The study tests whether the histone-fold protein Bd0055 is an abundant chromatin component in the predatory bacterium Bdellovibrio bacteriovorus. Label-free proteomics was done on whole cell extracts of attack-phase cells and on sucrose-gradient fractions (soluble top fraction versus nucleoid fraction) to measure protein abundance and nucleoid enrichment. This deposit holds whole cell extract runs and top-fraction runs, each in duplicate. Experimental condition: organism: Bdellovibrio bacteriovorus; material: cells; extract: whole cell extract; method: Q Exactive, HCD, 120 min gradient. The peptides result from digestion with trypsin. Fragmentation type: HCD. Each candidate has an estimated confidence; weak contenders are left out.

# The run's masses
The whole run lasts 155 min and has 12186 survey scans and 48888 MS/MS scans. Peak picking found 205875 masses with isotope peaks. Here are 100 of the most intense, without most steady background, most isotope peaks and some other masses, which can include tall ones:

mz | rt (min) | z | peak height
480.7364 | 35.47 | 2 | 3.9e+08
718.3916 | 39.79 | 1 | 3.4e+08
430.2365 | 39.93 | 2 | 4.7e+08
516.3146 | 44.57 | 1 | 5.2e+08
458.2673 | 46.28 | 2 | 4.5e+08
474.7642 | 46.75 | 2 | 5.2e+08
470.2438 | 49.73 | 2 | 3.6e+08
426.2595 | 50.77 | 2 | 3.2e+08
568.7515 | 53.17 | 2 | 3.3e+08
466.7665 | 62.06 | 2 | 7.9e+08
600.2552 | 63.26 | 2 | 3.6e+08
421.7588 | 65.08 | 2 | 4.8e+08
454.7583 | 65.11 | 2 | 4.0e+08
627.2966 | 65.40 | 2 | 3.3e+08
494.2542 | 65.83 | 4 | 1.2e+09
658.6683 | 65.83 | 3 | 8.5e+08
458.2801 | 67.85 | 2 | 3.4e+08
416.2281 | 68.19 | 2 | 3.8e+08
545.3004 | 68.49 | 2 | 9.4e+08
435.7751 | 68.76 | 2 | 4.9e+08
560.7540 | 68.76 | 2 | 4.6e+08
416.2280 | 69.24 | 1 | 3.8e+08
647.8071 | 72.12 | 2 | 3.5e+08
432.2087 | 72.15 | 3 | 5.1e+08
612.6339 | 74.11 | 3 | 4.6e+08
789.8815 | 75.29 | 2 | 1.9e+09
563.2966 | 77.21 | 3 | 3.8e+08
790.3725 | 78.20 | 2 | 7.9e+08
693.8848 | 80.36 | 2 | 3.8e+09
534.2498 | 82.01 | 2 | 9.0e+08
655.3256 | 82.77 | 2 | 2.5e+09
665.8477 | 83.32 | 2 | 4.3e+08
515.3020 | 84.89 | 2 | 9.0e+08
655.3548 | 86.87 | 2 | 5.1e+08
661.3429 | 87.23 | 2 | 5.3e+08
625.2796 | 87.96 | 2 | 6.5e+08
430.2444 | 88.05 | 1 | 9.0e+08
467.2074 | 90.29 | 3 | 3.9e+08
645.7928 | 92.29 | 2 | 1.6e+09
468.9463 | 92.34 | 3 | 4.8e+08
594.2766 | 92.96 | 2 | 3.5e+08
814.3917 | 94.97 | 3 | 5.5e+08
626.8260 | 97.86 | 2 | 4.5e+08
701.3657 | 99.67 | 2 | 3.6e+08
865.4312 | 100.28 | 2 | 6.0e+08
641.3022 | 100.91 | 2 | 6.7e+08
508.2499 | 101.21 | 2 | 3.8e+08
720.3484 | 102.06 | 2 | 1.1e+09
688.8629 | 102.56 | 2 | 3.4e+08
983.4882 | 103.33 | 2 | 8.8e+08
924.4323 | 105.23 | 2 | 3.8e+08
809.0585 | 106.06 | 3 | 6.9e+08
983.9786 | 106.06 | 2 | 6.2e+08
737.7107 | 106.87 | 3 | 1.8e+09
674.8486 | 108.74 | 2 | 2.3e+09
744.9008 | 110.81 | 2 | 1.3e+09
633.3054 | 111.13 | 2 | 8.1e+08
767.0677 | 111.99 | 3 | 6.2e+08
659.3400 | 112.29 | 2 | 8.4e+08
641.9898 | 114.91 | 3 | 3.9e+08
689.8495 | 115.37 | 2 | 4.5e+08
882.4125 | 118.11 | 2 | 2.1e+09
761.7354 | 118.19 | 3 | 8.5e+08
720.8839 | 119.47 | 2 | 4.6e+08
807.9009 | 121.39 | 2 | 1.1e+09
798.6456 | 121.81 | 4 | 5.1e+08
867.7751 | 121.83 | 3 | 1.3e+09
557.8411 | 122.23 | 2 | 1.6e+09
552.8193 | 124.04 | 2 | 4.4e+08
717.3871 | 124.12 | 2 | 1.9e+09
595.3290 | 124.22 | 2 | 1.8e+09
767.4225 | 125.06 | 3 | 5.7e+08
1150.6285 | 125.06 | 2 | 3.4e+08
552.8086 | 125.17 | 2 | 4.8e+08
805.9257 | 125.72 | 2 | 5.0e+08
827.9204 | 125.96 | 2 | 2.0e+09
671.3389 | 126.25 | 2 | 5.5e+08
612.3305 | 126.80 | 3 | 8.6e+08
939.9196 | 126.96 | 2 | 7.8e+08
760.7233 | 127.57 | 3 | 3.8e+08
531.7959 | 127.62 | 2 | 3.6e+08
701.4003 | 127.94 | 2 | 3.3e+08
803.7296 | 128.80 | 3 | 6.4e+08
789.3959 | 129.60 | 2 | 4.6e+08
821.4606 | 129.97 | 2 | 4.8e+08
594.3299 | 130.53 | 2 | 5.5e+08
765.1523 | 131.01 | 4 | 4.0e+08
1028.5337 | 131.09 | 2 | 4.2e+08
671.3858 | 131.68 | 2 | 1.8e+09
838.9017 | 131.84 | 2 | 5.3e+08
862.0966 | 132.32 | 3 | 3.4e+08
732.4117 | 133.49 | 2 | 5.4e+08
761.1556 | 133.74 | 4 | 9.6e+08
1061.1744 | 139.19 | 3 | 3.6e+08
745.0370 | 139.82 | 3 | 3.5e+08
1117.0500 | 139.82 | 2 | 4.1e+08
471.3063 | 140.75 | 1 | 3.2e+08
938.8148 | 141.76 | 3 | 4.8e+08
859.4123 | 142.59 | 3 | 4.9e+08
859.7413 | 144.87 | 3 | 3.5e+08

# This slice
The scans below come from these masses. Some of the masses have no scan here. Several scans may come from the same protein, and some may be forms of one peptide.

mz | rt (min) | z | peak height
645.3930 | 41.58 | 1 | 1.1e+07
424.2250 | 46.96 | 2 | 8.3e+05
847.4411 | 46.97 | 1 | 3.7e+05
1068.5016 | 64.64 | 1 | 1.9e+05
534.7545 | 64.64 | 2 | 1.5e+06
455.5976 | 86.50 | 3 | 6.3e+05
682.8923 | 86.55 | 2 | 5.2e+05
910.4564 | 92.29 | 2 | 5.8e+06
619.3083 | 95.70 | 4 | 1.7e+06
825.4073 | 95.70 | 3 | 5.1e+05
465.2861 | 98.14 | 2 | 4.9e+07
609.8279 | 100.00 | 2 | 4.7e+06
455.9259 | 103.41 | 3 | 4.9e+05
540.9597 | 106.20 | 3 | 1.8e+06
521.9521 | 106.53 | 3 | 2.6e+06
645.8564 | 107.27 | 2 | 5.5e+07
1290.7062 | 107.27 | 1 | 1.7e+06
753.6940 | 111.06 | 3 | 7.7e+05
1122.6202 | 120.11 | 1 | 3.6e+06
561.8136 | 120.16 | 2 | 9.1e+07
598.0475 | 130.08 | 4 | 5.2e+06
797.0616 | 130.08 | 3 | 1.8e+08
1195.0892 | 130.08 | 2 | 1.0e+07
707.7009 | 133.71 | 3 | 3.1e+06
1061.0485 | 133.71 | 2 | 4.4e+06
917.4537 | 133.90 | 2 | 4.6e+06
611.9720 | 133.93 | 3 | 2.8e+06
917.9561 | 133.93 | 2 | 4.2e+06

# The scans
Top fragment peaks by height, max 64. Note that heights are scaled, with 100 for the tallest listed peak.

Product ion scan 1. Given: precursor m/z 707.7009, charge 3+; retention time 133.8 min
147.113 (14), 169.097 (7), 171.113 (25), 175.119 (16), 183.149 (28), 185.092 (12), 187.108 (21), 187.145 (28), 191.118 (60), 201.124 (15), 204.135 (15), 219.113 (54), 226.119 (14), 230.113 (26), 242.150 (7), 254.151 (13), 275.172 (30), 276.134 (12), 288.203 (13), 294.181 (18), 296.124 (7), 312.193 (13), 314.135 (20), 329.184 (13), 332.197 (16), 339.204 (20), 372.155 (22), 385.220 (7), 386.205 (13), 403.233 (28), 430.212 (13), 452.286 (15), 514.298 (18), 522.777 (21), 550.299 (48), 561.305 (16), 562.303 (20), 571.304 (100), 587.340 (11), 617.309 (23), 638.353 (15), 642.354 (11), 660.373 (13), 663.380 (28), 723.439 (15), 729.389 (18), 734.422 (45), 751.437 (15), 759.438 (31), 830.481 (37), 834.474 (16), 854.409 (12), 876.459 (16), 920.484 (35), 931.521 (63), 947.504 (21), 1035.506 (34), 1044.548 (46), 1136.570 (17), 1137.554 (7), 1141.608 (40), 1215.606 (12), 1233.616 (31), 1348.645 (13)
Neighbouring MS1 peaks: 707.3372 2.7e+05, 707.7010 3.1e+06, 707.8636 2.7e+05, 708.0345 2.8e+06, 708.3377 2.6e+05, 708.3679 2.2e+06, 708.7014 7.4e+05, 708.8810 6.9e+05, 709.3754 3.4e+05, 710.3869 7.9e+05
Marked peaks: {"147.11": "y1", "187.11": "y2-NH3", "191.12": "a2", "204.14": "y2", "219.11": "b2", "230.11": "internal-SAA", "242.15": "internal-AAV", "275.17": "y3", "296.12": "internal-DPT-H2O", "314.14": "internal-DPT", "329.18": "internal-SAAV", "332.20": "b3", "385.22": "y4-H2O", "386.21": "y4-NH3", "403.23": "y4", "550.30": "y5", "561.31": "b6", "617.31": "y12^2+", "642.35": "b7-H2O", "660.37": "b7", "663.38": "y6", "734.42": "y7", "920.48": "y9", "1035.51": "y10", "1136.57": "y11", "1215.61": "y12-H2O", "1233.62": "y12", "1348.65": "y13"}
Proposed peptide: AFLSAAVLDPTDGEALFQAGK (99%)

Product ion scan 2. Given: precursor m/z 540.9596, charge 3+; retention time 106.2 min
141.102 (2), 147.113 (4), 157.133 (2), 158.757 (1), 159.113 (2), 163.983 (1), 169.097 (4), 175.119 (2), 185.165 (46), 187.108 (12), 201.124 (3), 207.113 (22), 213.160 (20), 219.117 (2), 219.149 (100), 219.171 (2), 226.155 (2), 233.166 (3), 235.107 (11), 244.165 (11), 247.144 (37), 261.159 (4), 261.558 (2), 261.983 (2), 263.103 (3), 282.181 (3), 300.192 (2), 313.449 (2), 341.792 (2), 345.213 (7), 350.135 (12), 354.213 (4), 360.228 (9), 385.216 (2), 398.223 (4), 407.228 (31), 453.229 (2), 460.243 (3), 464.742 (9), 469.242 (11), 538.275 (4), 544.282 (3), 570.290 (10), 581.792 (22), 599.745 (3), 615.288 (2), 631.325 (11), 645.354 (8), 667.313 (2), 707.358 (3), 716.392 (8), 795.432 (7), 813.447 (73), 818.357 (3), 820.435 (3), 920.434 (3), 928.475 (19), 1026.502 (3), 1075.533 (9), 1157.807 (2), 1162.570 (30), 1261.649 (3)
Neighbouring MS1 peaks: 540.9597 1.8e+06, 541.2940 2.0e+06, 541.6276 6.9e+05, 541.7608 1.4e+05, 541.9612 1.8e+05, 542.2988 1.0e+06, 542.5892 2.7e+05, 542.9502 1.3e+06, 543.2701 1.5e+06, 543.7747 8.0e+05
Marked peaks: {"141.10": "internal-PA-CO", "147.11": "y1", "159.11": "internal-VS-CO", "169.10": "internal-PA", "185.17": "internal-VL-CO", "187.11": "internal-VS", "207.11": "internal-SF-CO", "213.16": "internal-VL", "219.15": "a2", "226.16": "y2-H2O", "235.11": "internal-SF", "244.17": "y2", "247.14": "b2", "263.10": "internal-FD", "282.18": "internal-LVS-H2O", "300.19": "internal-LVS", "345.21": "y3", "350.14": "internal-SFD", "354.21": "internal-PAK[Carbamidomethyl]", "360.23": "b3", "398.22": "y7-H2O^2+", "407.23": "y7^2+", "460.24": "y4", "464.74": "y8^2+", "469.24": "internal-DPAK[Carbamidomethyl]", "538.28": "y9^2+", "570.29": "internal-PAK[Carbamidomethyl]DT", "581.79": "y10^2+", "631.33": "y11^2+", "645.35": "y5", "716.39": "y6", "795.43": "y7-H2O", "813.45": "y7", "928.48": "y8", "1075.53": "y9", "1162.57": "y10", "1261.65": "y11"}
Proposed peptide: FVLVSFDPAK[Carbamidomethyl]DTPK (90%)

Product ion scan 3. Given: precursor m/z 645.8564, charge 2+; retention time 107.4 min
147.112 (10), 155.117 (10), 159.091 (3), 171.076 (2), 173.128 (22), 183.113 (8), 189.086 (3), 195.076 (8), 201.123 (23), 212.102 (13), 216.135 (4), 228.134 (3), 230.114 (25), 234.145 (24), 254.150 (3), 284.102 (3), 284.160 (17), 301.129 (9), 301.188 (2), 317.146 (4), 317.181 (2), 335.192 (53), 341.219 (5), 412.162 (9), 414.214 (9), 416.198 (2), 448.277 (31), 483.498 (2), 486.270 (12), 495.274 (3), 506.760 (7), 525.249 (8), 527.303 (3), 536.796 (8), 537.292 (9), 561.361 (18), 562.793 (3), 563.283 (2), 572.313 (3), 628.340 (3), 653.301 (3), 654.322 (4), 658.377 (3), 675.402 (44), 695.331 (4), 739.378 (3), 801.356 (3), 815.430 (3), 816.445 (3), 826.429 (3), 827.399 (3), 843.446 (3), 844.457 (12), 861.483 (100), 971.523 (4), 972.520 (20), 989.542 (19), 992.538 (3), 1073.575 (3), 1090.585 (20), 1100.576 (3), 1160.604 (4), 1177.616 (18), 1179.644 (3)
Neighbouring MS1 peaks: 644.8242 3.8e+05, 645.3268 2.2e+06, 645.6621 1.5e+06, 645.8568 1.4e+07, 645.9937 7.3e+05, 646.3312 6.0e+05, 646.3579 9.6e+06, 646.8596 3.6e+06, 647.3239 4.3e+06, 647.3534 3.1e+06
Marked peaks: {"147.11": "y1", "159.09": "immonium W", "171.08": "internal-ST-H2O", "173.13": "a2", "183.11": "b2-H2O", "189.09": "internal-ST", "201.12": "b2", "212.10": "internal-TQ-H2O", "216.14": "y2-H2O", "228.13": "internal-NL", "230.11": "internal-TQ", "234.15": "y2", "284.16": "b3-H2O", "301.13": "internal-WN", "317.15": "internal-STQ", "317.18": "y3-H2O", "335.19": "y3", "341.22": "internal-NLL", "414.21": "internal-WNL", "448.28": "y4", "486.27": "y8-H2O^2+", "495.27": "y8^2+", "536.80": "y9-H2O^2+", "537.29": "y9-H2O^2+ iso1", "561.36": "y5", "658.38": "y6-NH3", "675.40": "y6", "844.46": "y7-NH3", "861.48": "y7", "971.52": "y8-H2O", "972.52": "y8-NH3", "989.54": "y8", "1090.59": "y9", "1160.60": "y10-NH3", "1177.62": "y10"}
Proposed peptide: LSTQWNLLTSK (99%)

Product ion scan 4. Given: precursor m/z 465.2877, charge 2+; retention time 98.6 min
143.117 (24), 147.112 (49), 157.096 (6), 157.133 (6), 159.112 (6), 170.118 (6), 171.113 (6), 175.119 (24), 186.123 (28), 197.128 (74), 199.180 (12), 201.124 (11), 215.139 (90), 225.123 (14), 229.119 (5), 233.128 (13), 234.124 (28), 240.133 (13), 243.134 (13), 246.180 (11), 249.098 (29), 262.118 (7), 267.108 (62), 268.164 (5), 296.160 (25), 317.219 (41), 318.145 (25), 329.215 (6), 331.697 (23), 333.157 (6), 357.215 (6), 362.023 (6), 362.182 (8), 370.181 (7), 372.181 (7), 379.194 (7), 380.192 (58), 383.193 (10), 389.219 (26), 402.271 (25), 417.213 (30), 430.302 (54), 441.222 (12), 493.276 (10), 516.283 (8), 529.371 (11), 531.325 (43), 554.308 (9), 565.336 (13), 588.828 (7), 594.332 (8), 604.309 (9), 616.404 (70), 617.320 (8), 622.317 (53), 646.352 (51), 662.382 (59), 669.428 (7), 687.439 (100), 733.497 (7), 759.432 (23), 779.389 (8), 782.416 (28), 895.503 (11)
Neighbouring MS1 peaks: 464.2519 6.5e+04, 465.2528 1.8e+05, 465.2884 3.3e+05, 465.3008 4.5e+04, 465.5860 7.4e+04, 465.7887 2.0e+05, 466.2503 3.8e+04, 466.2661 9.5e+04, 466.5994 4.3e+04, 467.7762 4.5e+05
Marked peaks: {"147.11": "y1", "215.14": "a2", "225.12": "b2-H2O", "243.13": "b2", "296.16": "b3-H2O", "317.22": "y3", "357.22": "internal-SVLG", "383.19": "b4-H2O", "430.30": "y4", "529.37": "y5", "616.40": "y6", "669.43": "y7-H2O", "687.44": "y7"}
Proposed peptide: EIASVLGIK (99%)
Probably co-isolated: EHIIEIPYGVVK (3+), giving y2 246.18, b2 267.11, b3 380.19, y4 402.27, b4 493.28, y5 565.34, b5 622.32

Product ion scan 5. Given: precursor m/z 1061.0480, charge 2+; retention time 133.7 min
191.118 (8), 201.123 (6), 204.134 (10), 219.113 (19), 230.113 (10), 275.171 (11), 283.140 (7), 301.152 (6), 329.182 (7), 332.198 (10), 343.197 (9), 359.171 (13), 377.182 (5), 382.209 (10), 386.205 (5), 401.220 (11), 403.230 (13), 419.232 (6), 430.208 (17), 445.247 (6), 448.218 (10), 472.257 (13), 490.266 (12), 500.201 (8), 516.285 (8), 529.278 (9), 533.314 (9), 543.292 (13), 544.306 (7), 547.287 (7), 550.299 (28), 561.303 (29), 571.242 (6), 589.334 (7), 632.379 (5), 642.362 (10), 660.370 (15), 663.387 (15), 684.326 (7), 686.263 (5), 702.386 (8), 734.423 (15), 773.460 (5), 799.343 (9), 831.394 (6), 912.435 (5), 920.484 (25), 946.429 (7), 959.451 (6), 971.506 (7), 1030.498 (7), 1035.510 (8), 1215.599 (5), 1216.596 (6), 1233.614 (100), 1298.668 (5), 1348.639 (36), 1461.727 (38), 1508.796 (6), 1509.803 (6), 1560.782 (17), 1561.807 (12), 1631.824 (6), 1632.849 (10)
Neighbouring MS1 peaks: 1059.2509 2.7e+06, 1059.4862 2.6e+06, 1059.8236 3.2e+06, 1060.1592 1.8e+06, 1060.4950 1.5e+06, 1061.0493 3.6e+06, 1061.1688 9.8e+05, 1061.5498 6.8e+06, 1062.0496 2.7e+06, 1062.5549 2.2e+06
The same neutral mass as scan 1, at another charge and at about the same time. Recurring here: that scan's y4, y5, y6, y7, y9, y10, y12 and y13.
Marked peaks: {"191.12": "a2", "201.12": "internal-LS", "204.13": "y2", "219.11": "b2", "230.11": "internal-SAA", "275.17": "y3", "329.18": "internal-SAAV", "332.20": "b3", "343.20": "internal-LSAA", "386.21": "y4-NH3", "401.22": "b4-H2O", "403.23": "y4", "419.23": "b4", "472.26": "b5-H2O", "490.27": "b5", "500.20": "internal-PTDGE", "543.29": "b6-H2O", "550.30": "y5", "561.30": "b6", "632.38": "a7", "642.36": "b7-H2O", "660.37": "b7", "663.39": "y6", "734.42": "y7", "773.46": "b8", "920.48": "y9", "1035.51": "y10", "1215.60": "y12-H2O", "1216.60": "y12-NH3", "1233.61": "y12", "1348.64": "y13", "1461.73": "y14", "1560.78": "y15", "1631.82": "y16"}
Proposed peptide: AFLSAAVLDPTDGEALFQAGK (99%)

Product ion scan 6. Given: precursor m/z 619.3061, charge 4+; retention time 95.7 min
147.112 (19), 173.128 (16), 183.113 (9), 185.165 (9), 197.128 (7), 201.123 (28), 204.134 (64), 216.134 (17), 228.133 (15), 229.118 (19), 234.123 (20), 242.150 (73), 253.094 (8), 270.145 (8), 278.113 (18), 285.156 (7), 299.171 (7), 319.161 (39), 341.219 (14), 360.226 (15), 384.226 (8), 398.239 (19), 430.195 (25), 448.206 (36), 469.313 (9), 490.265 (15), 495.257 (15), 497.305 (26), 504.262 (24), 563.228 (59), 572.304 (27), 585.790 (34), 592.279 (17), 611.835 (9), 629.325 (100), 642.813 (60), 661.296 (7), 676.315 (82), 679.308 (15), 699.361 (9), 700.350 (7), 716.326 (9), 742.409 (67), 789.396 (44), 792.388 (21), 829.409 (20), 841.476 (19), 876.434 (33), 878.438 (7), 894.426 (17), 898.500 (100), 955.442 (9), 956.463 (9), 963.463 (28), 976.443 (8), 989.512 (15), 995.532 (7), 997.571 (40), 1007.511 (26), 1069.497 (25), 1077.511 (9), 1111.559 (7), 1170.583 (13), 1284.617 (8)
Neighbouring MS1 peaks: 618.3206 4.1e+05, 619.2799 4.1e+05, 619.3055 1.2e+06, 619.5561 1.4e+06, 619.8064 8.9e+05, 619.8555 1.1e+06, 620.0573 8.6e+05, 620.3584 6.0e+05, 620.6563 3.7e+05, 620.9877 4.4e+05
Marked peaks: {"147.11": "y1", "173.13": "internal-SI-CO", "183.11": "internal-SI-H2O", "201.12": "internal-SI", "204.13": "y2", "216.13": "b2", "228.13": "internal-NL", "229.12": "internal-LD", "253.09": "internal-HD", "278.11": "internal-YN", "319.16": "y3", "430.20": "y4-H2O", "448.21": "y4", "495.26": "b9-H2O^2+", "504.26": "b9^2+", "563.23": "y5", "585.79": "b10^2+", "642.81": "b11^2+", "676.32": "y6", "679.31": "internal-PLHDES", "699.36": "b12^2+", "789.40": "y7", "876.43": "y8", "894.43": "b8", "963.46": "y9", "989.51": "b9-H2O", "1007.51": "b9", "1077.51": "y10", "1170.58": "b10", "1284.62": "b11"}
Proposed peptide: SKPLHDESIYNLNSSLLDEDGK (99%)

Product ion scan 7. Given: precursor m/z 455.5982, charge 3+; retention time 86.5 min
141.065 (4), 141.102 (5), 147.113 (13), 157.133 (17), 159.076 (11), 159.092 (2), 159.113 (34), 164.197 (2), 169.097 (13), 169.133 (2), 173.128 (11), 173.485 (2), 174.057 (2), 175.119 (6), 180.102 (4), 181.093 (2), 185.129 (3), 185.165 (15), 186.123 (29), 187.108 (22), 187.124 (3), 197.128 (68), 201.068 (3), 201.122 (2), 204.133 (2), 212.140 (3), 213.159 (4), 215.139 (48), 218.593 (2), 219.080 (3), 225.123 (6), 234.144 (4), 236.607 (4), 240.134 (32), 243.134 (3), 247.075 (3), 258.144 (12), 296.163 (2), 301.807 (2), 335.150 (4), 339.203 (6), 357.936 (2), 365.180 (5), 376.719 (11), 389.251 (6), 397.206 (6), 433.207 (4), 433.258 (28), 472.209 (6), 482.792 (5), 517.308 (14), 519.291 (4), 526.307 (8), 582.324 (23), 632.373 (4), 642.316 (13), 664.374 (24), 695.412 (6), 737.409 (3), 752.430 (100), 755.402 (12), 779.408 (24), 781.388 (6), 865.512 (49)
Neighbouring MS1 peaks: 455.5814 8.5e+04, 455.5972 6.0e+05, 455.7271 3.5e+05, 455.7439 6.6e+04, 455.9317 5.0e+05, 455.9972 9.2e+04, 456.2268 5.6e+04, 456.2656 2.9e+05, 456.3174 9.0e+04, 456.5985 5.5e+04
Relative to scan 4, this peptide measures about 435.21 Da heavier. The peaks in common include scan 4's b2 and y1. Moved by the same mass: scan 4's y3 to 752.43 (y6 here), y4 to 865.51 (y7 here).
Marked peaks: {"141.07": "internal-AS-H2O", "147.11": "y1", "157.13": "internal-IA-CO", "159.08": "internal-AS", "159.11": "internal-SV-CO", "169.10": "internal-SV-H2O", "185.13": "internal-IA", "185.17": "internal-VL-CO", "187.11": "internal-SV", "213.16": "internal-VL", "215.14": "a2", "225.12": "b2-H2O", "234.14": "y2", "240.13": "internal-ASV-H2O", "243.13": "b2", "258.14": "internal-ASV", "296.16": "b3-H2O", "339.20": "y5-H2O^2+", "376.72": "y6^2+", "397.21": "y3", "433.26": "y7^2+", "482.79": "y8^2+", "517.31": "y9-H2O^2+", "519.29": "internal-GIK[Carbamidomethyl]Y", "526.31": "y9^2+", "582.32": "y4", "695.41": "y5", "752.43": "y6", "865.51": "y7"}
Proposed peptide: EIASVLGIK[Carbamidomethyl]YSK (90%)

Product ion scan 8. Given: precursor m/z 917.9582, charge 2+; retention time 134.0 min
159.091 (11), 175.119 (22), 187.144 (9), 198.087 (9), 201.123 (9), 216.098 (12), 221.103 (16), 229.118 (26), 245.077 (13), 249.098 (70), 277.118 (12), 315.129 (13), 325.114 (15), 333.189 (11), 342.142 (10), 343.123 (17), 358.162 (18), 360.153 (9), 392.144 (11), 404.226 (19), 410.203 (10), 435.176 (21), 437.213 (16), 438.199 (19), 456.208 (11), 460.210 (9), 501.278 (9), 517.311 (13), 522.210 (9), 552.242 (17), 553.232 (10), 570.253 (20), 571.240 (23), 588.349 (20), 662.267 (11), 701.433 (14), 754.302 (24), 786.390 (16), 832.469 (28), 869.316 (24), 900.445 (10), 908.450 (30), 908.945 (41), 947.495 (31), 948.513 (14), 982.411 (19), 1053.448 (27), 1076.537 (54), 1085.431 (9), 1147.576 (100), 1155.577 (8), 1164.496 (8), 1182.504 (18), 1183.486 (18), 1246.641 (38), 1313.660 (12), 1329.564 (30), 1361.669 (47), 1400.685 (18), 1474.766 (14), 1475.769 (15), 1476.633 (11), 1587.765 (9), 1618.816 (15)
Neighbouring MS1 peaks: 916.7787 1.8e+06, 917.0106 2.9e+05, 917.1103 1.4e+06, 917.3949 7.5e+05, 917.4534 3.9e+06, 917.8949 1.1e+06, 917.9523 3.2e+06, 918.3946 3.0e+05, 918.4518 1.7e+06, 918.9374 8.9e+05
Marked peaks: {"175.12": "y1", "198.09": "b2-H2O", "201.12": "internal-SL", "216.10": "b2", "229.12": "internal-LD", "245.08": "internal-ED", "333.19": "y3", "342.14": "b4-H2O", "343.12": "b4-NH3", "360.15": "b4", "404.23": "y4", "456.21": "b5-NH3", "517.31": "y5", "570.25": "b6-H2O", "571.24": "b6-NH3", "588.35": "y6", "701.43": "y7", "832.47": "y8", "908.45": "p-H2O^2+", "908.95": "p-NH3^2+", "947.50": "y9", "1076.54": "y10", "1147.58": "y11", "1246.64": "y12", "1361.67": "y13", "1474.77": "y14", "1475.77": "y14 iso1", "1618.82": "y16"}
Proposed peptide: QSGSLDVAEDMLALASAR via the M+1 peak (99%)

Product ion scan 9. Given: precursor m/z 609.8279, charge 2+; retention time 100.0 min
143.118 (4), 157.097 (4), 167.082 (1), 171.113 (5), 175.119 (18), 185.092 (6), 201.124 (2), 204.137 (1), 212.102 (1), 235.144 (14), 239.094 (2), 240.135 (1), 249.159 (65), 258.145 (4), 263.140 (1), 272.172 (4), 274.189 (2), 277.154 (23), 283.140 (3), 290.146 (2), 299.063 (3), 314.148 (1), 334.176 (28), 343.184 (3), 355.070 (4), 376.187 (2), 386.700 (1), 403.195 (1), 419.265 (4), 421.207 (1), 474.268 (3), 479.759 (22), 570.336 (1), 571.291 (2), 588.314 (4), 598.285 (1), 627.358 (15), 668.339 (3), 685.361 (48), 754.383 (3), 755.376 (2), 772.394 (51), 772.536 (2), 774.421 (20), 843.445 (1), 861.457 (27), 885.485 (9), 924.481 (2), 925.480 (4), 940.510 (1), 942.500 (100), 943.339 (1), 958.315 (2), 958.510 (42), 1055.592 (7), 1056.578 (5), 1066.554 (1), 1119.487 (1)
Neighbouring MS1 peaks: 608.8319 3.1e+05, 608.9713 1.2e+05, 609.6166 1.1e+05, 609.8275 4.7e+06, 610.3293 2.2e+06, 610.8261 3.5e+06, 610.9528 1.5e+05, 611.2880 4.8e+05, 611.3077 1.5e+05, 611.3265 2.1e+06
Marked peaks: {"143.12": "internal-LG-CO", "157.10": "internal-SP-CO", "167.08": "internal-SP-H2O", "171.11": "internal-LG", "175.12": "y1", "185.09": "internal-SP", "201.12": "internal-LS", "212.10": "internal-PN", "240.14": "internal-GLS-H2O", "249.16": "a2", "258.15": "internal-GLS", "277.15": "b2", "283.14": "internal-PNA", "290.15": "y2", "334.18": "b3", "343.18": "y6^2+", "386.70": "y7^2+", "474.27": "y4", "588.31": "y5", "668.34": "y6-NH3", "685.36": "y6", "754.38": "y7-H2O", "755.38": "y7-NH3", "772.39": "y7", "885.49": "y8", "924.48": "y9-H2O", "925.48": "y9-NH3", "942.50": "y9", "1055.59": "y10"}
Proposed peptide: YLGLSPNALDR (99%)
Probably co-isolated: VYPSFGNLAPR (2+), giving b2 263.14, y2 272.17, y5 570.34, y6 627.36, y7 774.42, y8 861.46, y9 958.51

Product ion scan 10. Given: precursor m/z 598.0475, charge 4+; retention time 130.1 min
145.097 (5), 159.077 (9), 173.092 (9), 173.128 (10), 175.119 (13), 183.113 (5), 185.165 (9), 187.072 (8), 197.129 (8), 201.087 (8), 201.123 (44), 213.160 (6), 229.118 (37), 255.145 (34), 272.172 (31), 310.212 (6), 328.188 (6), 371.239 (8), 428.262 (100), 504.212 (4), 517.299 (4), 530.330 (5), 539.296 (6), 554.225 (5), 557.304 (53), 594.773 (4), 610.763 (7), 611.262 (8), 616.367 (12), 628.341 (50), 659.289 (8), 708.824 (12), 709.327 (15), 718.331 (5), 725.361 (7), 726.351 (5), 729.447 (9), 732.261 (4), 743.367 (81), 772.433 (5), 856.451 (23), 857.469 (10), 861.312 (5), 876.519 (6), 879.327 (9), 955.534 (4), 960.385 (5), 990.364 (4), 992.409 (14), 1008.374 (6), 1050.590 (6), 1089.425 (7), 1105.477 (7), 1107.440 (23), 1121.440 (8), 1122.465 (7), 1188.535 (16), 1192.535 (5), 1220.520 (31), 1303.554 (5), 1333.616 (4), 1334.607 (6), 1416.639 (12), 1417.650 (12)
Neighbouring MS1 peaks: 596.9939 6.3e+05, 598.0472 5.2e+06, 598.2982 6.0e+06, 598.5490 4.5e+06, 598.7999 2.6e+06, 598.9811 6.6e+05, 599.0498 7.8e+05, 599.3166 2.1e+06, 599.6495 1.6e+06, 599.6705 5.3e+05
Marked peaks: {"159.08": "internal-EG-CO", "175.12": "y1", "185.17": "internal-VL-CO", "187.07": "internal-EG", "197.13": "internal-VP", "201.09": "internal-AE", "201.12": "a2", "213.16": "internal-VL", "229.12": "b2", "255.15": "y2-NH3", "272.17": "y2", "328.19": "internal-VLD", "371.24": "y3", "428.26": "y4", "539.30": "y5-H2O", "554.23": "b10^2+", "557.30": "y5", "610.76": "b11^2+", "611.26": "b11^2+ iso1", "628.34": "y6", "708.82": "b13-H2O^2+", "709.33": "b13-H2O^2+ iso1", "725.36": "y7-H2O", "743.37": "y7", "856.45": "y8", "1089.43": "b10-H2O", "1107.44": "b10", "1192.54": "a11", "1220.52": "b11", "1333.62": "b12", "1416.64": "b13-H2O", "1417.65": "b13-H2O iso1"}
Proposed peptide: VEGGDYDHSFIITVLDAEGVPR (99%)
Probably co-isolated: TAAEMIQSSFLVDAIAK (3+), giving b2 173.09, b5 504.21, y5 517.30, y6 616.37, y7 729.45, y8 876.52, y10 1050.59

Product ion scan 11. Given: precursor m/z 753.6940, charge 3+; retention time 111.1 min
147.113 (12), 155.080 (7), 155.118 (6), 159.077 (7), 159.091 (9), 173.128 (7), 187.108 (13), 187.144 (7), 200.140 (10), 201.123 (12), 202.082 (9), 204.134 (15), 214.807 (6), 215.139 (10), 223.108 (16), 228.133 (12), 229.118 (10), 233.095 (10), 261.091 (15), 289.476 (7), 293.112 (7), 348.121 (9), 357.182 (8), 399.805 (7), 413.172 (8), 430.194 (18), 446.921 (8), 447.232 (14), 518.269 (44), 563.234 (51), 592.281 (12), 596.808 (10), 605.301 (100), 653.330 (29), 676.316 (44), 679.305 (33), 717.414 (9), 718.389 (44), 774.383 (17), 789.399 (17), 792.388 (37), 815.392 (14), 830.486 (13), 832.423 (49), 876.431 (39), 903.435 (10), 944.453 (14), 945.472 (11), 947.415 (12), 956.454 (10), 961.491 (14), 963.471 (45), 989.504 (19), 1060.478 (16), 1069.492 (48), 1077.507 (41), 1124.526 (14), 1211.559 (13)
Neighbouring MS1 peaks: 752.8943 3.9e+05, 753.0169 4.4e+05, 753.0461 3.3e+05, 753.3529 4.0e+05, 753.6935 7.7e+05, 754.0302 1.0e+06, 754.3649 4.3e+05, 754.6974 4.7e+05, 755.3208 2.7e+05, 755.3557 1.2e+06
Relative to scan 6, this peptide measures about 215.14 Da lighter. Shared peaks include that scan's y1, y2, y5, y6, y7, y8, y9 and y10. Moved by the same mass: that scan's b8 to 679.31 (b6 here), b9 to 792.39 (b7 here), b11 to 1069.49 (b9 here).
Marked peaks: {"147.11": "y1", "173.13": "internal-SI-CO", "187.11": "y2-NH3", "200.14": "internal-NL-CO", "201.12": "internal-SI", "202.08": "internal-NS", "204.13": "y2", "228.13": "internal-NL", "229.12": "internal-LD", "430.19": "y4-H2O", "563.23": "y5", "592.28": "b5", "676.32": "y6", "679.31": "b6", "774.38": "b7-H2O", "789.40": "y7", "792.39": "b7", "876.43": "y8", "956.45": "y17^2+", "963.47": "y9", "1060.48": "y10-NH3", "1069.49": "b9", "1077.51": "y10"}
Proposed peptide: PLHDESIYNLNSSLLDEDGK (99%)

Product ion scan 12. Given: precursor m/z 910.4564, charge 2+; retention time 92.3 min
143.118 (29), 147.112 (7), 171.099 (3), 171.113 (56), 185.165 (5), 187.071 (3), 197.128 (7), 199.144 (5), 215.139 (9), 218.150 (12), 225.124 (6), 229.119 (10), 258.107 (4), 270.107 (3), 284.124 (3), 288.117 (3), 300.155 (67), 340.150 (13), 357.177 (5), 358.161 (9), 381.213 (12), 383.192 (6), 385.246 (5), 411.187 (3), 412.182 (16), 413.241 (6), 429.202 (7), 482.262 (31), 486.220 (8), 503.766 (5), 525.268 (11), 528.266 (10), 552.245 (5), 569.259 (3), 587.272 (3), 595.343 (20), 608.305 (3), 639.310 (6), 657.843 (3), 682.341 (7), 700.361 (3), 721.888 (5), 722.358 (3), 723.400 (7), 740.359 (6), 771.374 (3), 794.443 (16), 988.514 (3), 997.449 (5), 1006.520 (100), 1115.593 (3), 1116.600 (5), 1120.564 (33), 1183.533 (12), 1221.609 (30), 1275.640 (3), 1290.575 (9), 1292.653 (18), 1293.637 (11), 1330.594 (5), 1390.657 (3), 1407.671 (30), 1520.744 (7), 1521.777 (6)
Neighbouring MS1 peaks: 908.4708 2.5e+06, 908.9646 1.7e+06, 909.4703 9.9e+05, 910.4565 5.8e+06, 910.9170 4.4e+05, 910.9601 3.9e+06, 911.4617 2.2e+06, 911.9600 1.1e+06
Marked peaks: {"143.12": "a2", "147.11": "y1", "171.11": "b2", "187.07": "internal-DA", "197.13": "internal-IT-H2O", "215.14": "internal-IT", "218.15": "y2", "229.12": "internal-VE", "270.11": "internal-DAT-H2O", "284.12": "internal-PDA", "288.12": "internal-DAT", "300.16": "b3", "340.15": "internal-EID-H2O", "358.16": "internal-EID", "381.21": "y3", "385.25": "a4", "412.18": "internal-PDAQ", "413.24": "b4", "482.26": "y4", "503.77": "y9^2+", "525.27": "internal-PDAQI", "528.27": "b5", "595.34": "y5", "682.34": "b7-H2O", "700.36": "b7", "723.40": "y6", "794.44": "y7", "988.51": "y9-H2O", "1006.52": "y9", "1120.56": "y10", "1221.61": "y11", "1275.64": "y12-NH3", "1292.65": "y12", "1390.66": "y13-NH3", "1407.67": "y13", "1520.74": "y14"}
Proposed peptide: AVEIDATNPDAQITYAK (99%)

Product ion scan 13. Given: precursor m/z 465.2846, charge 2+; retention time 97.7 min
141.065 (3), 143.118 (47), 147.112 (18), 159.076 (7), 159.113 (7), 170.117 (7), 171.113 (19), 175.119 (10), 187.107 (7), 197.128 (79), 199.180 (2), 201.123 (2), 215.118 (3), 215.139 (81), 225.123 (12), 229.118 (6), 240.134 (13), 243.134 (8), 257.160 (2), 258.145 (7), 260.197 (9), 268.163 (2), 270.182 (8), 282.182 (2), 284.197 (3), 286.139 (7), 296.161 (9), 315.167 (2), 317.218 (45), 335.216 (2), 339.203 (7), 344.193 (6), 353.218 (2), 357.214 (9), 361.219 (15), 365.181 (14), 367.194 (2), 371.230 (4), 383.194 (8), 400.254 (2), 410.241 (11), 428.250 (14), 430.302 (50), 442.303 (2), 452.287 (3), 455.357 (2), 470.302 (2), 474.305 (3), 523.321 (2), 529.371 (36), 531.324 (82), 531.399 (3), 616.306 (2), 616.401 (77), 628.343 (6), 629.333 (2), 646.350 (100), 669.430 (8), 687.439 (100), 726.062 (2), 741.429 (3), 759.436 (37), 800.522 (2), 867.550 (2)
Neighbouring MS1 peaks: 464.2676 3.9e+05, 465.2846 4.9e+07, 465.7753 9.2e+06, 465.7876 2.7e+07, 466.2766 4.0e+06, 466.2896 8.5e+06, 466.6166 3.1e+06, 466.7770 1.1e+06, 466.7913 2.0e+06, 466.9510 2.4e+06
The same precursor as scan 4. Shared peaks include scan 4's b2, y1, y3, y4, y5, y6 and y7.
Marked peaks: {"141.07": "internal-AS-H2O", "147.11": "y1", "159.08": "internal-AS", "159.11": "internal-SV-CO", "187.11": "internal-SV", "215.14": "a2", "225.12": "b2-H2O", "240.13": "internal-ASV-H2O", "243.13": "b2", "258.15": "internal-ASV", "260.20": "y2", "270.18": "internal-VLG", "296.16": "b3-H2O", "317.22": "y3", "335.22": "y7-H2O^2+", "357.21": "internal-SVLG", "371.23": "internal-IASV", "383.19": "b4-H2O", "430.30": "y4", "529.37": "y5", "616.40": "y6", "669.43": "y7-H2O", "687.44": "y7", "800.52": "y8"}
Proposed peptide: EIASVLGIK (90%)
Probably co-isolated: GLIDGISVR (2+), giving b2 171.11, y1 175.12, b3 284.20, y3 361.22, y4 474.31, y5 531.32, y6 646.35, y7 759.44

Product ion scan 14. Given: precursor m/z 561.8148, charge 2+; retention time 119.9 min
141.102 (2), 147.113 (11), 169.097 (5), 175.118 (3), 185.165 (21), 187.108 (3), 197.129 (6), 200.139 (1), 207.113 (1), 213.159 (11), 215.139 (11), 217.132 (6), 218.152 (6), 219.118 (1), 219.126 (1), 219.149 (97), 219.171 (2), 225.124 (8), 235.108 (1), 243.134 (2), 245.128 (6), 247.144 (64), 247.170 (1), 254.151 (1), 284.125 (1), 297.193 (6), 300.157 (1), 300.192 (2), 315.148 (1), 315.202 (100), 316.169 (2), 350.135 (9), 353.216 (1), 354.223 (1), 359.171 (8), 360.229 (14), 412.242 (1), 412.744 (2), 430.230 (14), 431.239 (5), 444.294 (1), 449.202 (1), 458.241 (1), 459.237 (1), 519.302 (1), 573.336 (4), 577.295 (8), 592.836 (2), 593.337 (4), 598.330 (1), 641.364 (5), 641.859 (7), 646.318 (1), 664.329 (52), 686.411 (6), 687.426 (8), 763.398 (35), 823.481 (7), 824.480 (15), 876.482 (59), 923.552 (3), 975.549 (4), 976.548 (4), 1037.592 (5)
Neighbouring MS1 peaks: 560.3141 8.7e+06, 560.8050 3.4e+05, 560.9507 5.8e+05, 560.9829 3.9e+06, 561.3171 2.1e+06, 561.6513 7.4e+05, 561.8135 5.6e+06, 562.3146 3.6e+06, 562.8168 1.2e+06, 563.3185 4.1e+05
Against scan 2, this peptide measures about 498.24 Da lighter. Shared peaks include that scan's b2, b3 and y1. Moved by the same mass: scan 2's y6 to 218.15 (y2 here), y7 to 315.20 (y3 here), y8 to 430.23 (y4 here), y9 to 577.30 (y5 here), y10 to 664.33 (y6 here).
Marked peaks: {"141.10": "internal-PA-CO", "147.11": "y1", "169.10": "internal-PA", "185.17": "internal-VL-CO", "187.11": "internal-VS", "200.14": "y2-H2O", "207.11": "internal-SF-CO", "213.16": "internal-VL", "218.15": "y2", "219.15": "a2", "235.11": "internal-SF", "247.14": "b2", "284.13": "internal-DPA", "297.19": "y3-H2O", "300.19": "internal-LVS", "315.20": "y3", "350.14": "internal-SFD", "360.23": "b3", "430.23": "y4", "449.20": "internal-VSFD", "577.30": "y5", "646.32": "y6-H2O", "664.33": "y6", "763.40": "y7", "876.48": "y8", "975.55": "y9", "976.55": "y9 iso1"}
Proposed peptide: FVLVSFDPAK (99%)
Probably co-isolated: ELGVPFNVHLEVVAR (3+), giving y1 175.12, b2 243.13, b3 300.16, y4 444.29, y5 573.34, y7 823.48

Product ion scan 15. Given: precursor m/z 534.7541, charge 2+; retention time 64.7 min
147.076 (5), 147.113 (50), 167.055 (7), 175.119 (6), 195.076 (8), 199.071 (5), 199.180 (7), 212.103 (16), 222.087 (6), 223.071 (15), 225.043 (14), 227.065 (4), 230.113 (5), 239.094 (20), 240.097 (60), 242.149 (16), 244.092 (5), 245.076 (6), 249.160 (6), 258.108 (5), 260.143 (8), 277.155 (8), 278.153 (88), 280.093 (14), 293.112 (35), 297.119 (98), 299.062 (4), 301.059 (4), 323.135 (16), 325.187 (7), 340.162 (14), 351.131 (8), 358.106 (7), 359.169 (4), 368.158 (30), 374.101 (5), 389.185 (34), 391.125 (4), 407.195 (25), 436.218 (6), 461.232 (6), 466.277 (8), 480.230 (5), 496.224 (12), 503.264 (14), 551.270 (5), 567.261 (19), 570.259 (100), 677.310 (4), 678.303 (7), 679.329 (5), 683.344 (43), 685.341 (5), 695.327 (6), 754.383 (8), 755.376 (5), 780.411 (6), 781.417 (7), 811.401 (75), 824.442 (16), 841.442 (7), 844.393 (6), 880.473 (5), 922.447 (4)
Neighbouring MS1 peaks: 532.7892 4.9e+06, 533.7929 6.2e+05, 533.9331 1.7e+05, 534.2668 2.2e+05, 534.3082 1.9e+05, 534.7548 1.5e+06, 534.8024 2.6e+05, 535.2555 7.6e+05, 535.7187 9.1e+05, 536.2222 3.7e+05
Marked peaks: {"147.11": "y1", "230.11": "a2", "240.10": "b2-H2O", "242.15": "internal-GAI", "249.16": "internal-IY-CO", "258.11": "b2", "260.14": "y2-H2O", "277.16": "internal-IY", "278.15": "y2", "293.11": "internal-YE", "297.12": "b3-H2O", "368.16": "b4-H2O", "389.19": "y3-H2O", "407.20": "y3", "461.23": "y8-H2O^2+", "570.26": "y4", "683.34": "y5", "754.38": "y6", "811.40": "y7"}
Proposed peptide: EQGAIYEMK (99%)

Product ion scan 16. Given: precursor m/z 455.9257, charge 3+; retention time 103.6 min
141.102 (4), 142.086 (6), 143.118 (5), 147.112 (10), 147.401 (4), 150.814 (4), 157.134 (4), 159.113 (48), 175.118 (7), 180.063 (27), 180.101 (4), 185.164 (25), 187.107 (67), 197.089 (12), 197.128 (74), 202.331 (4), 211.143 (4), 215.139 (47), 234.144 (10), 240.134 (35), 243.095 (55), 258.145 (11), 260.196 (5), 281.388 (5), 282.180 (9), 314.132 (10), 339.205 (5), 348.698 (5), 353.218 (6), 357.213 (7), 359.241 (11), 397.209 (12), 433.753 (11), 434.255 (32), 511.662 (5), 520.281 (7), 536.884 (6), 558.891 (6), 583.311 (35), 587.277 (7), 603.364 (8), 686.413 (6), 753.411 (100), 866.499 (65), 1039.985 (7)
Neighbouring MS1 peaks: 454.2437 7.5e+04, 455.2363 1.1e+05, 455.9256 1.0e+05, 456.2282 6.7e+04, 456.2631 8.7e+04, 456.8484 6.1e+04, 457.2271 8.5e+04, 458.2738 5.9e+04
Relative to scan 7, this peptide measures about 0.98 Da heavier. Recurring here: that scan's y1, y2 and y3. Moved by the same mass, divided by the ion's charge: that scan's y4 to 583.31, y6 to 753.41, y7 to 866.50, y7^2+ to 433.75.
Marked peaks: {"147.11": "y1", "215.14": "a2", "234.14": "y2", "240.13": "internal-ASV-H2O", "258.15": "internal-ASV", "348.70": "y5^2+", "357.21": "internal-GIK[Carboxymethyl]", "397.21": "y3", "433.75": "y7^2+", "583.31": "y4", "753.41": "y6", "866.50": "y7"}
Proposed peptide: EIASVLGIK[Carboxymethyl]YSK (75%)

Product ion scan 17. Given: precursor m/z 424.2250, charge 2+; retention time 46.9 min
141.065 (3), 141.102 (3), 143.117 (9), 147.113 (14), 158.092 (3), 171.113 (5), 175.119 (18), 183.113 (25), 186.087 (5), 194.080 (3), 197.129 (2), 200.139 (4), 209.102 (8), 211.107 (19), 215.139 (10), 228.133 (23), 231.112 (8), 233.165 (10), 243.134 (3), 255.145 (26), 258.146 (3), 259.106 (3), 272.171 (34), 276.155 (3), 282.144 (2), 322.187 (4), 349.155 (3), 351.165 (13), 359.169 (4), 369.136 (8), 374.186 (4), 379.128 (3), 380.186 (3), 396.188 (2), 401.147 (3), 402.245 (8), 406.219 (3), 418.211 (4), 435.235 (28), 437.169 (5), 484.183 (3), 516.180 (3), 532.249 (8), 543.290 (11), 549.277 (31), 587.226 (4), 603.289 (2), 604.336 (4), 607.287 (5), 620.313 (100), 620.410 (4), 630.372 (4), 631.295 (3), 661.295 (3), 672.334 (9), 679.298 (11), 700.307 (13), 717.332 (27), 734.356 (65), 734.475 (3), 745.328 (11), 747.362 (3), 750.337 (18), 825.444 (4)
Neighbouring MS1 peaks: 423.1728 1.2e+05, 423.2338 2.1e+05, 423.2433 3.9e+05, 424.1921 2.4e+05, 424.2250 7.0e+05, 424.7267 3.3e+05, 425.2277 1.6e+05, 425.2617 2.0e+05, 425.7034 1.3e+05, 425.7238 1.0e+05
Marked peaks: {"158.09": "y1-NH3", "175.12": "y1", "186.09": "internal-NA", "200.14": "a2", "211.11": "b2-NH3", "228.13": "b2", "255.15": "y2-NH3", "272.17": "y2", "282.14": "b3-NH3", "359.17": "y6-NH3^2+", "396.19": "b4-NH3", "418.21": "y3-NH3", "435.24": "y3", "532.25": "y4-NH3", "549.28": "y4", "603.29": "y5-NH3", "620.31": "y5", "717.33": "y6-NH3", "734.36": "y6"}
Proposed peptide: LNANYPR (99%)

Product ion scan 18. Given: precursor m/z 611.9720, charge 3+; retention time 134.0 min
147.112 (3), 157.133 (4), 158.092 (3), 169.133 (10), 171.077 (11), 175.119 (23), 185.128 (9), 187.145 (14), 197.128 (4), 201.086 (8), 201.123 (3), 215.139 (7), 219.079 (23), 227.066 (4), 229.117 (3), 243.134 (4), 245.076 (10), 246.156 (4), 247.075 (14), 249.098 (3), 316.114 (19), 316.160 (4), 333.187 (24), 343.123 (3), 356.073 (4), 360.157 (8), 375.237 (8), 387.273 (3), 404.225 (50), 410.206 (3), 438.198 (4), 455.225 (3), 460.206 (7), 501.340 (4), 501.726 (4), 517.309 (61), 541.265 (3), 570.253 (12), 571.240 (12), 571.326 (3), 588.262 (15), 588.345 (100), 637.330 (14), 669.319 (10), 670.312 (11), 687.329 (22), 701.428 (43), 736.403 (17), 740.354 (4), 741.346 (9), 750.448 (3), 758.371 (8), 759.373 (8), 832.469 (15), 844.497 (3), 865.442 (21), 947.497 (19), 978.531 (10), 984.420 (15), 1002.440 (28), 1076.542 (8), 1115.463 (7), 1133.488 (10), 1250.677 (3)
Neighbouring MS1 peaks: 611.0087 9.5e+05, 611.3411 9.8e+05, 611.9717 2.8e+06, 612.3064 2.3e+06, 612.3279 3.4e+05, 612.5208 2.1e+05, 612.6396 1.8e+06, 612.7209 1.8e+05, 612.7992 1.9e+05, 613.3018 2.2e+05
Marked peaks: {"157.13": "internal-LA-CO", "158.09": "y1-NH3", "175.12": "y1", "185.13": "internal-LA", "201.09": "internal-AE", "201.12": "internal-SL", "227.07": "internal-ED-H2O", "229.12": "internal-LD", "245.08": "internal-ED", "246.16": "y2", "316.11": "internal-AED", "316.16": "y3-NH3", "333.19": "y3", "343.12": "b4-NH3", "404.23": "y4", "455.23": "b5-H2O", "517.31": "y5", "570.25": "b6-H2O", "571.24": "b6-NH3", "571.33": "y6-NH3", "588.26": "b6", "588.35": "y6", "669.32": "b7-H2O", "670.31": "b7-NH3", "687.33": "b7", "701.43": "y7", "740.35": "b8-H2O", "741.35": "b8-NH3", "758.37": "b8", "832.47": "y8", "947.50": "y9", "984.42": "b10-H2O", "1002.44": "b10", "1076.54": "y10", "1115.46": "b11-H2O", "1133.49": "b11"}
Proposed peptide: QSGSLDVAEDMLALASAR (99%)
Probably co-isolated: DMLEVFDISR (2+), giving b2 247.08, b3 360.16, y3 375.24, y5 637.33, y6 736.40, y7 865.44, y8 978.53

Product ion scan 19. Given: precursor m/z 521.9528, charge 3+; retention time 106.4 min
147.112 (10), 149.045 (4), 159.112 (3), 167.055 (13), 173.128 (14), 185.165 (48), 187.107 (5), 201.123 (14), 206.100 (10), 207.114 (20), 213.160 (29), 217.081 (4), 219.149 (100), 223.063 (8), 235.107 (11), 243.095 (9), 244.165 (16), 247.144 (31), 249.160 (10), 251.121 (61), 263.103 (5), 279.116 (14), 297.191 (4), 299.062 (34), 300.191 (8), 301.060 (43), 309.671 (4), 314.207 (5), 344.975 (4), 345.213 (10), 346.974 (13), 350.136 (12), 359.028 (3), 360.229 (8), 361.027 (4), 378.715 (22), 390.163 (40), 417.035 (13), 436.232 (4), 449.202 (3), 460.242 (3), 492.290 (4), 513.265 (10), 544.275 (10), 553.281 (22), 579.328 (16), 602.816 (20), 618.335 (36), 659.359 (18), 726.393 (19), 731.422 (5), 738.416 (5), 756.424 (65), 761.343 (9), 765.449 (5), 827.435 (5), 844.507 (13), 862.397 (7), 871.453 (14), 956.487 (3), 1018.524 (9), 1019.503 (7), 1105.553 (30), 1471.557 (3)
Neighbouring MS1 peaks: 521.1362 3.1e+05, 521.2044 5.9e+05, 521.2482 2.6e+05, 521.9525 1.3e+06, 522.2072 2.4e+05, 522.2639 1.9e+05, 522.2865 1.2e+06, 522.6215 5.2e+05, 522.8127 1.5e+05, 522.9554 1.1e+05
Relative to scan 2, this peptide measures about 57.02 Da lighter. The peaks in common include that scan's b2, b3, y1, y2, y3 and y4. Shifted by that mass, divided by the ion's charge: scan 2's y7 to 756.42, y7^2+ to 378.72, y8 to 871.45, y8^2+ to 436.23, y9 to 1018.52.
Marked peaks: {"147.11": "y1", "219.15": "a2", "244.17": "y2", "247.14": "b2", "297.19": "internal-PAK", "300.19": "internal-LVS", "345.21": "y3", "350.14": "internal-SFD", "360.23": "b3", "378.72": "y7^2+", "436.23": "y8^2+", "449.20": "internal-VSFD", "460.24": "y4", "513.27": "internal-PAKDT", "544.28": "y10-H2O^2+", "553.28": "y10^2+", "602.82": "y11^2+", "738.42": "y7-H2O", "756.42": "y7", "871.45": "y8", "1018.52": "y9", "1105.55": "y10"}
Proposed peptide: FVLVSFDPAKDTPK (99%)

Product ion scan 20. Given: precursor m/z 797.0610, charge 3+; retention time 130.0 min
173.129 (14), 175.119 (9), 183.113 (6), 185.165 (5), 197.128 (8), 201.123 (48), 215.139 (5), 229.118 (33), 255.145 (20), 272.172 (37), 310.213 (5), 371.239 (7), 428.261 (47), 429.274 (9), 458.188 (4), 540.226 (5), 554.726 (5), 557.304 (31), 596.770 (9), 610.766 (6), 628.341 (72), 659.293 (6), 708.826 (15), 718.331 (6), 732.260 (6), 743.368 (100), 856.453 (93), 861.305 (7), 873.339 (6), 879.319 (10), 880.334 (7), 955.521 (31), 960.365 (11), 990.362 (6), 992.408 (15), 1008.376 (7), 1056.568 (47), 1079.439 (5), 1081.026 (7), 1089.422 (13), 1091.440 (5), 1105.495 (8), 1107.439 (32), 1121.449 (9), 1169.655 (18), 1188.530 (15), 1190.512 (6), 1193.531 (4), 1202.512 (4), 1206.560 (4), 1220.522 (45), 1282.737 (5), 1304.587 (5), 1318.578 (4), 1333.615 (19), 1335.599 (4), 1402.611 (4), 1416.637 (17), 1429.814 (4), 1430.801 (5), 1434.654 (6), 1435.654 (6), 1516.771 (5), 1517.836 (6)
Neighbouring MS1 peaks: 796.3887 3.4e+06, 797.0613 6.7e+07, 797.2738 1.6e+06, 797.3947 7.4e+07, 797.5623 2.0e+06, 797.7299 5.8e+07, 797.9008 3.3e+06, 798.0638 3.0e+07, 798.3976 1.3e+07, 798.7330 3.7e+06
Same neutral mass as scan 10, at another charge and at about the same time. The peaks in common include that scan's y1, y2, y3, y4, y5, y6, y7 and y8.
Marked peaks: {"175.12": "y1", "197.13": "internal-VP", "201.12": "a2", "215.14": "internal-IT", "229.12": "b2", "255.15": "y2-NH3", "272.17": "y2", "371.24": "y3", "428.26": "y4", "458.19": "b5", "557.30": "y5", "610.77": "b11^2+", "628.34": "y6", "708.83": "b13-H2O^2+", "743.37": "y7", "856.45": "y8", "873.34": "b8", "955.52": "y9", "960.37": "b9", "1056.57": "y10", "1079.44": "a10", "1081.03": "y20^2+", "1089.42": "b10-H2O", "1107.44": "b10", "1169.66": "y11", "1202.51": "b11-H2O", "1220.52": "b11", "1282.74": "y12", "1333.62": "b12", "1416.64": "b13-H2O", "1429.81": "y13", "1434.65": "b13", "1435.65": "b13 iso1"}
Proposed peptide: VEGGDYDHSFIITVLDAEGVPR (99%)

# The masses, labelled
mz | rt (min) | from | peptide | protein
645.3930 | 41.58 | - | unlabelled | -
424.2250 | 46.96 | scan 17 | LNANYPR | Uncharacterized protein (Q6MRK3)
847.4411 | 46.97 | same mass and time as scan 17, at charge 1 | LNANYPR | Uncharacterized protein (Q6MRK3)
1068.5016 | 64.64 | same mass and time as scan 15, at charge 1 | EQGAIYEMK | Uncharacterized protein (Q6MRK3)
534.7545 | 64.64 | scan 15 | EQGAIYEMK | Uncharacterized protein (Q6MRK3)
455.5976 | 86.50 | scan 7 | EIASVLGIK[Carbamidomethyl]YSK | Probable signale peptide (Q6MK10)
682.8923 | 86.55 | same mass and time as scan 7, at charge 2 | EIASVLGIK[Carbamidomethyl]YSK | Probable signale peptide (Q6MK10)
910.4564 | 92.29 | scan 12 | AVEIDATNPDAQITYAK | Uncharacterized protein (Q6MRK3)
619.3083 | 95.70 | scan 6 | SKPLHDESIYNLNSSLLDEDGK | Probable signale peptide (Q6MK10)
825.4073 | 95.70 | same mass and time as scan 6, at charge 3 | SKPLHDESIYNLNSSLLDEDGK | Probable signale peptide (Q6MK10)
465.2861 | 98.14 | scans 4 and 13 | EIASVLGIK | Probable signale peptide (Q6MK10)
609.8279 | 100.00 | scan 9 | YLGLSPNALDR | Uncharacterized protein (Q6MRK3)
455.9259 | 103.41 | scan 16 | EIASVLGIK[Carboxymethyl]YSK (uncertain) | Probable signale peptide (Q6MK10), if the peptide is right
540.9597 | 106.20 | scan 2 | FVLVSFDPAK[Carbamidomethyl]DTPK | Probable signale peptide (Q6MK10)
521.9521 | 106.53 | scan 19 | FVLVSFDPAKDTPK | Probable signale peptide (Q6MK10)
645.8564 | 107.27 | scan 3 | LSTQWNLLTSK | Probable signale peptide (Q6MK10)
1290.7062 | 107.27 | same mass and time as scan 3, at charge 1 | LSTQWNLLTSK | Probable signale peptide (Q6MK10)
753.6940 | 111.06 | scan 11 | PLHDESIYNLNSSLLDEDGK | Probable signale peptide (Q6MK10)
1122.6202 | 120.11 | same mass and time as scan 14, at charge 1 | FVLVSFDPAK | Probable signale peptide (Q6MK10)
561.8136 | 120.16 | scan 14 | FVLVSFDPAK | Probable signale peptide (Q6MK10)
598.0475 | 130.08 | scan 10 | VEGGDYDHSFIITVLDAEGVPR | Probable signale peptide (Q6MK10)
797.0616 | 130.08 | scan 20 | VEGGDYDHSFIITVLDAEGVPR | Probable signale peptide (Q6MK10)
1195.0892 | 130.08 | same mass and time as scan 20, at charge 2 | VEGGDYDHSFIITVLDAEGVPR | Probable signale peptide (Q6MK10)
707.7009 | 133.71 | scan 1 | AFLSAAVLDPTDGEALFQAGK | Uncharacterized protein (Q6MRK3)
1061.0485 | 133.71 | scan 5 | AFLSAAVLDPTDGEALFQAGK | Uncharacterized protein (Q6MRK3)
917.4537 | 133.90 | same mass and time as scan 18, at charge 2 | QSGSLDVAEDMLALASAR | Uncharacterized protein (Q6MRK3)
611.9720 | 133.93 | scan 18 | QSGSLDVAEDMLALASAR | Uncharacterized protein (Q6MRK3)
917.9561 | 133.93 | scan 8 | QSGSLDVAEDMLALASAR via the M+1 peak | Uncharacterized protein (Q6MRK3)

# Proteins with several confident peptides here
- Scans 1, 5, 8, 9, 12, 15, 17 and 18: 6 peptides of Uncharacterized protein (Bd0075, Q6MRK3). These scans cover residues 687-703, 785-805, 826-832, 911-928, 938-946 and 959-969 of its 981 residues.
- Scans 2, 3, 4, 6, 7, 10, 11, 13, 14, 19 and 20: 8 peptides of Probable signale peptide (Bd2606, Q6MK10). These scans cover residues 38-59, 108-121, 132-142 and 149-182 of its 200 residues. Scan 16 may belong here too.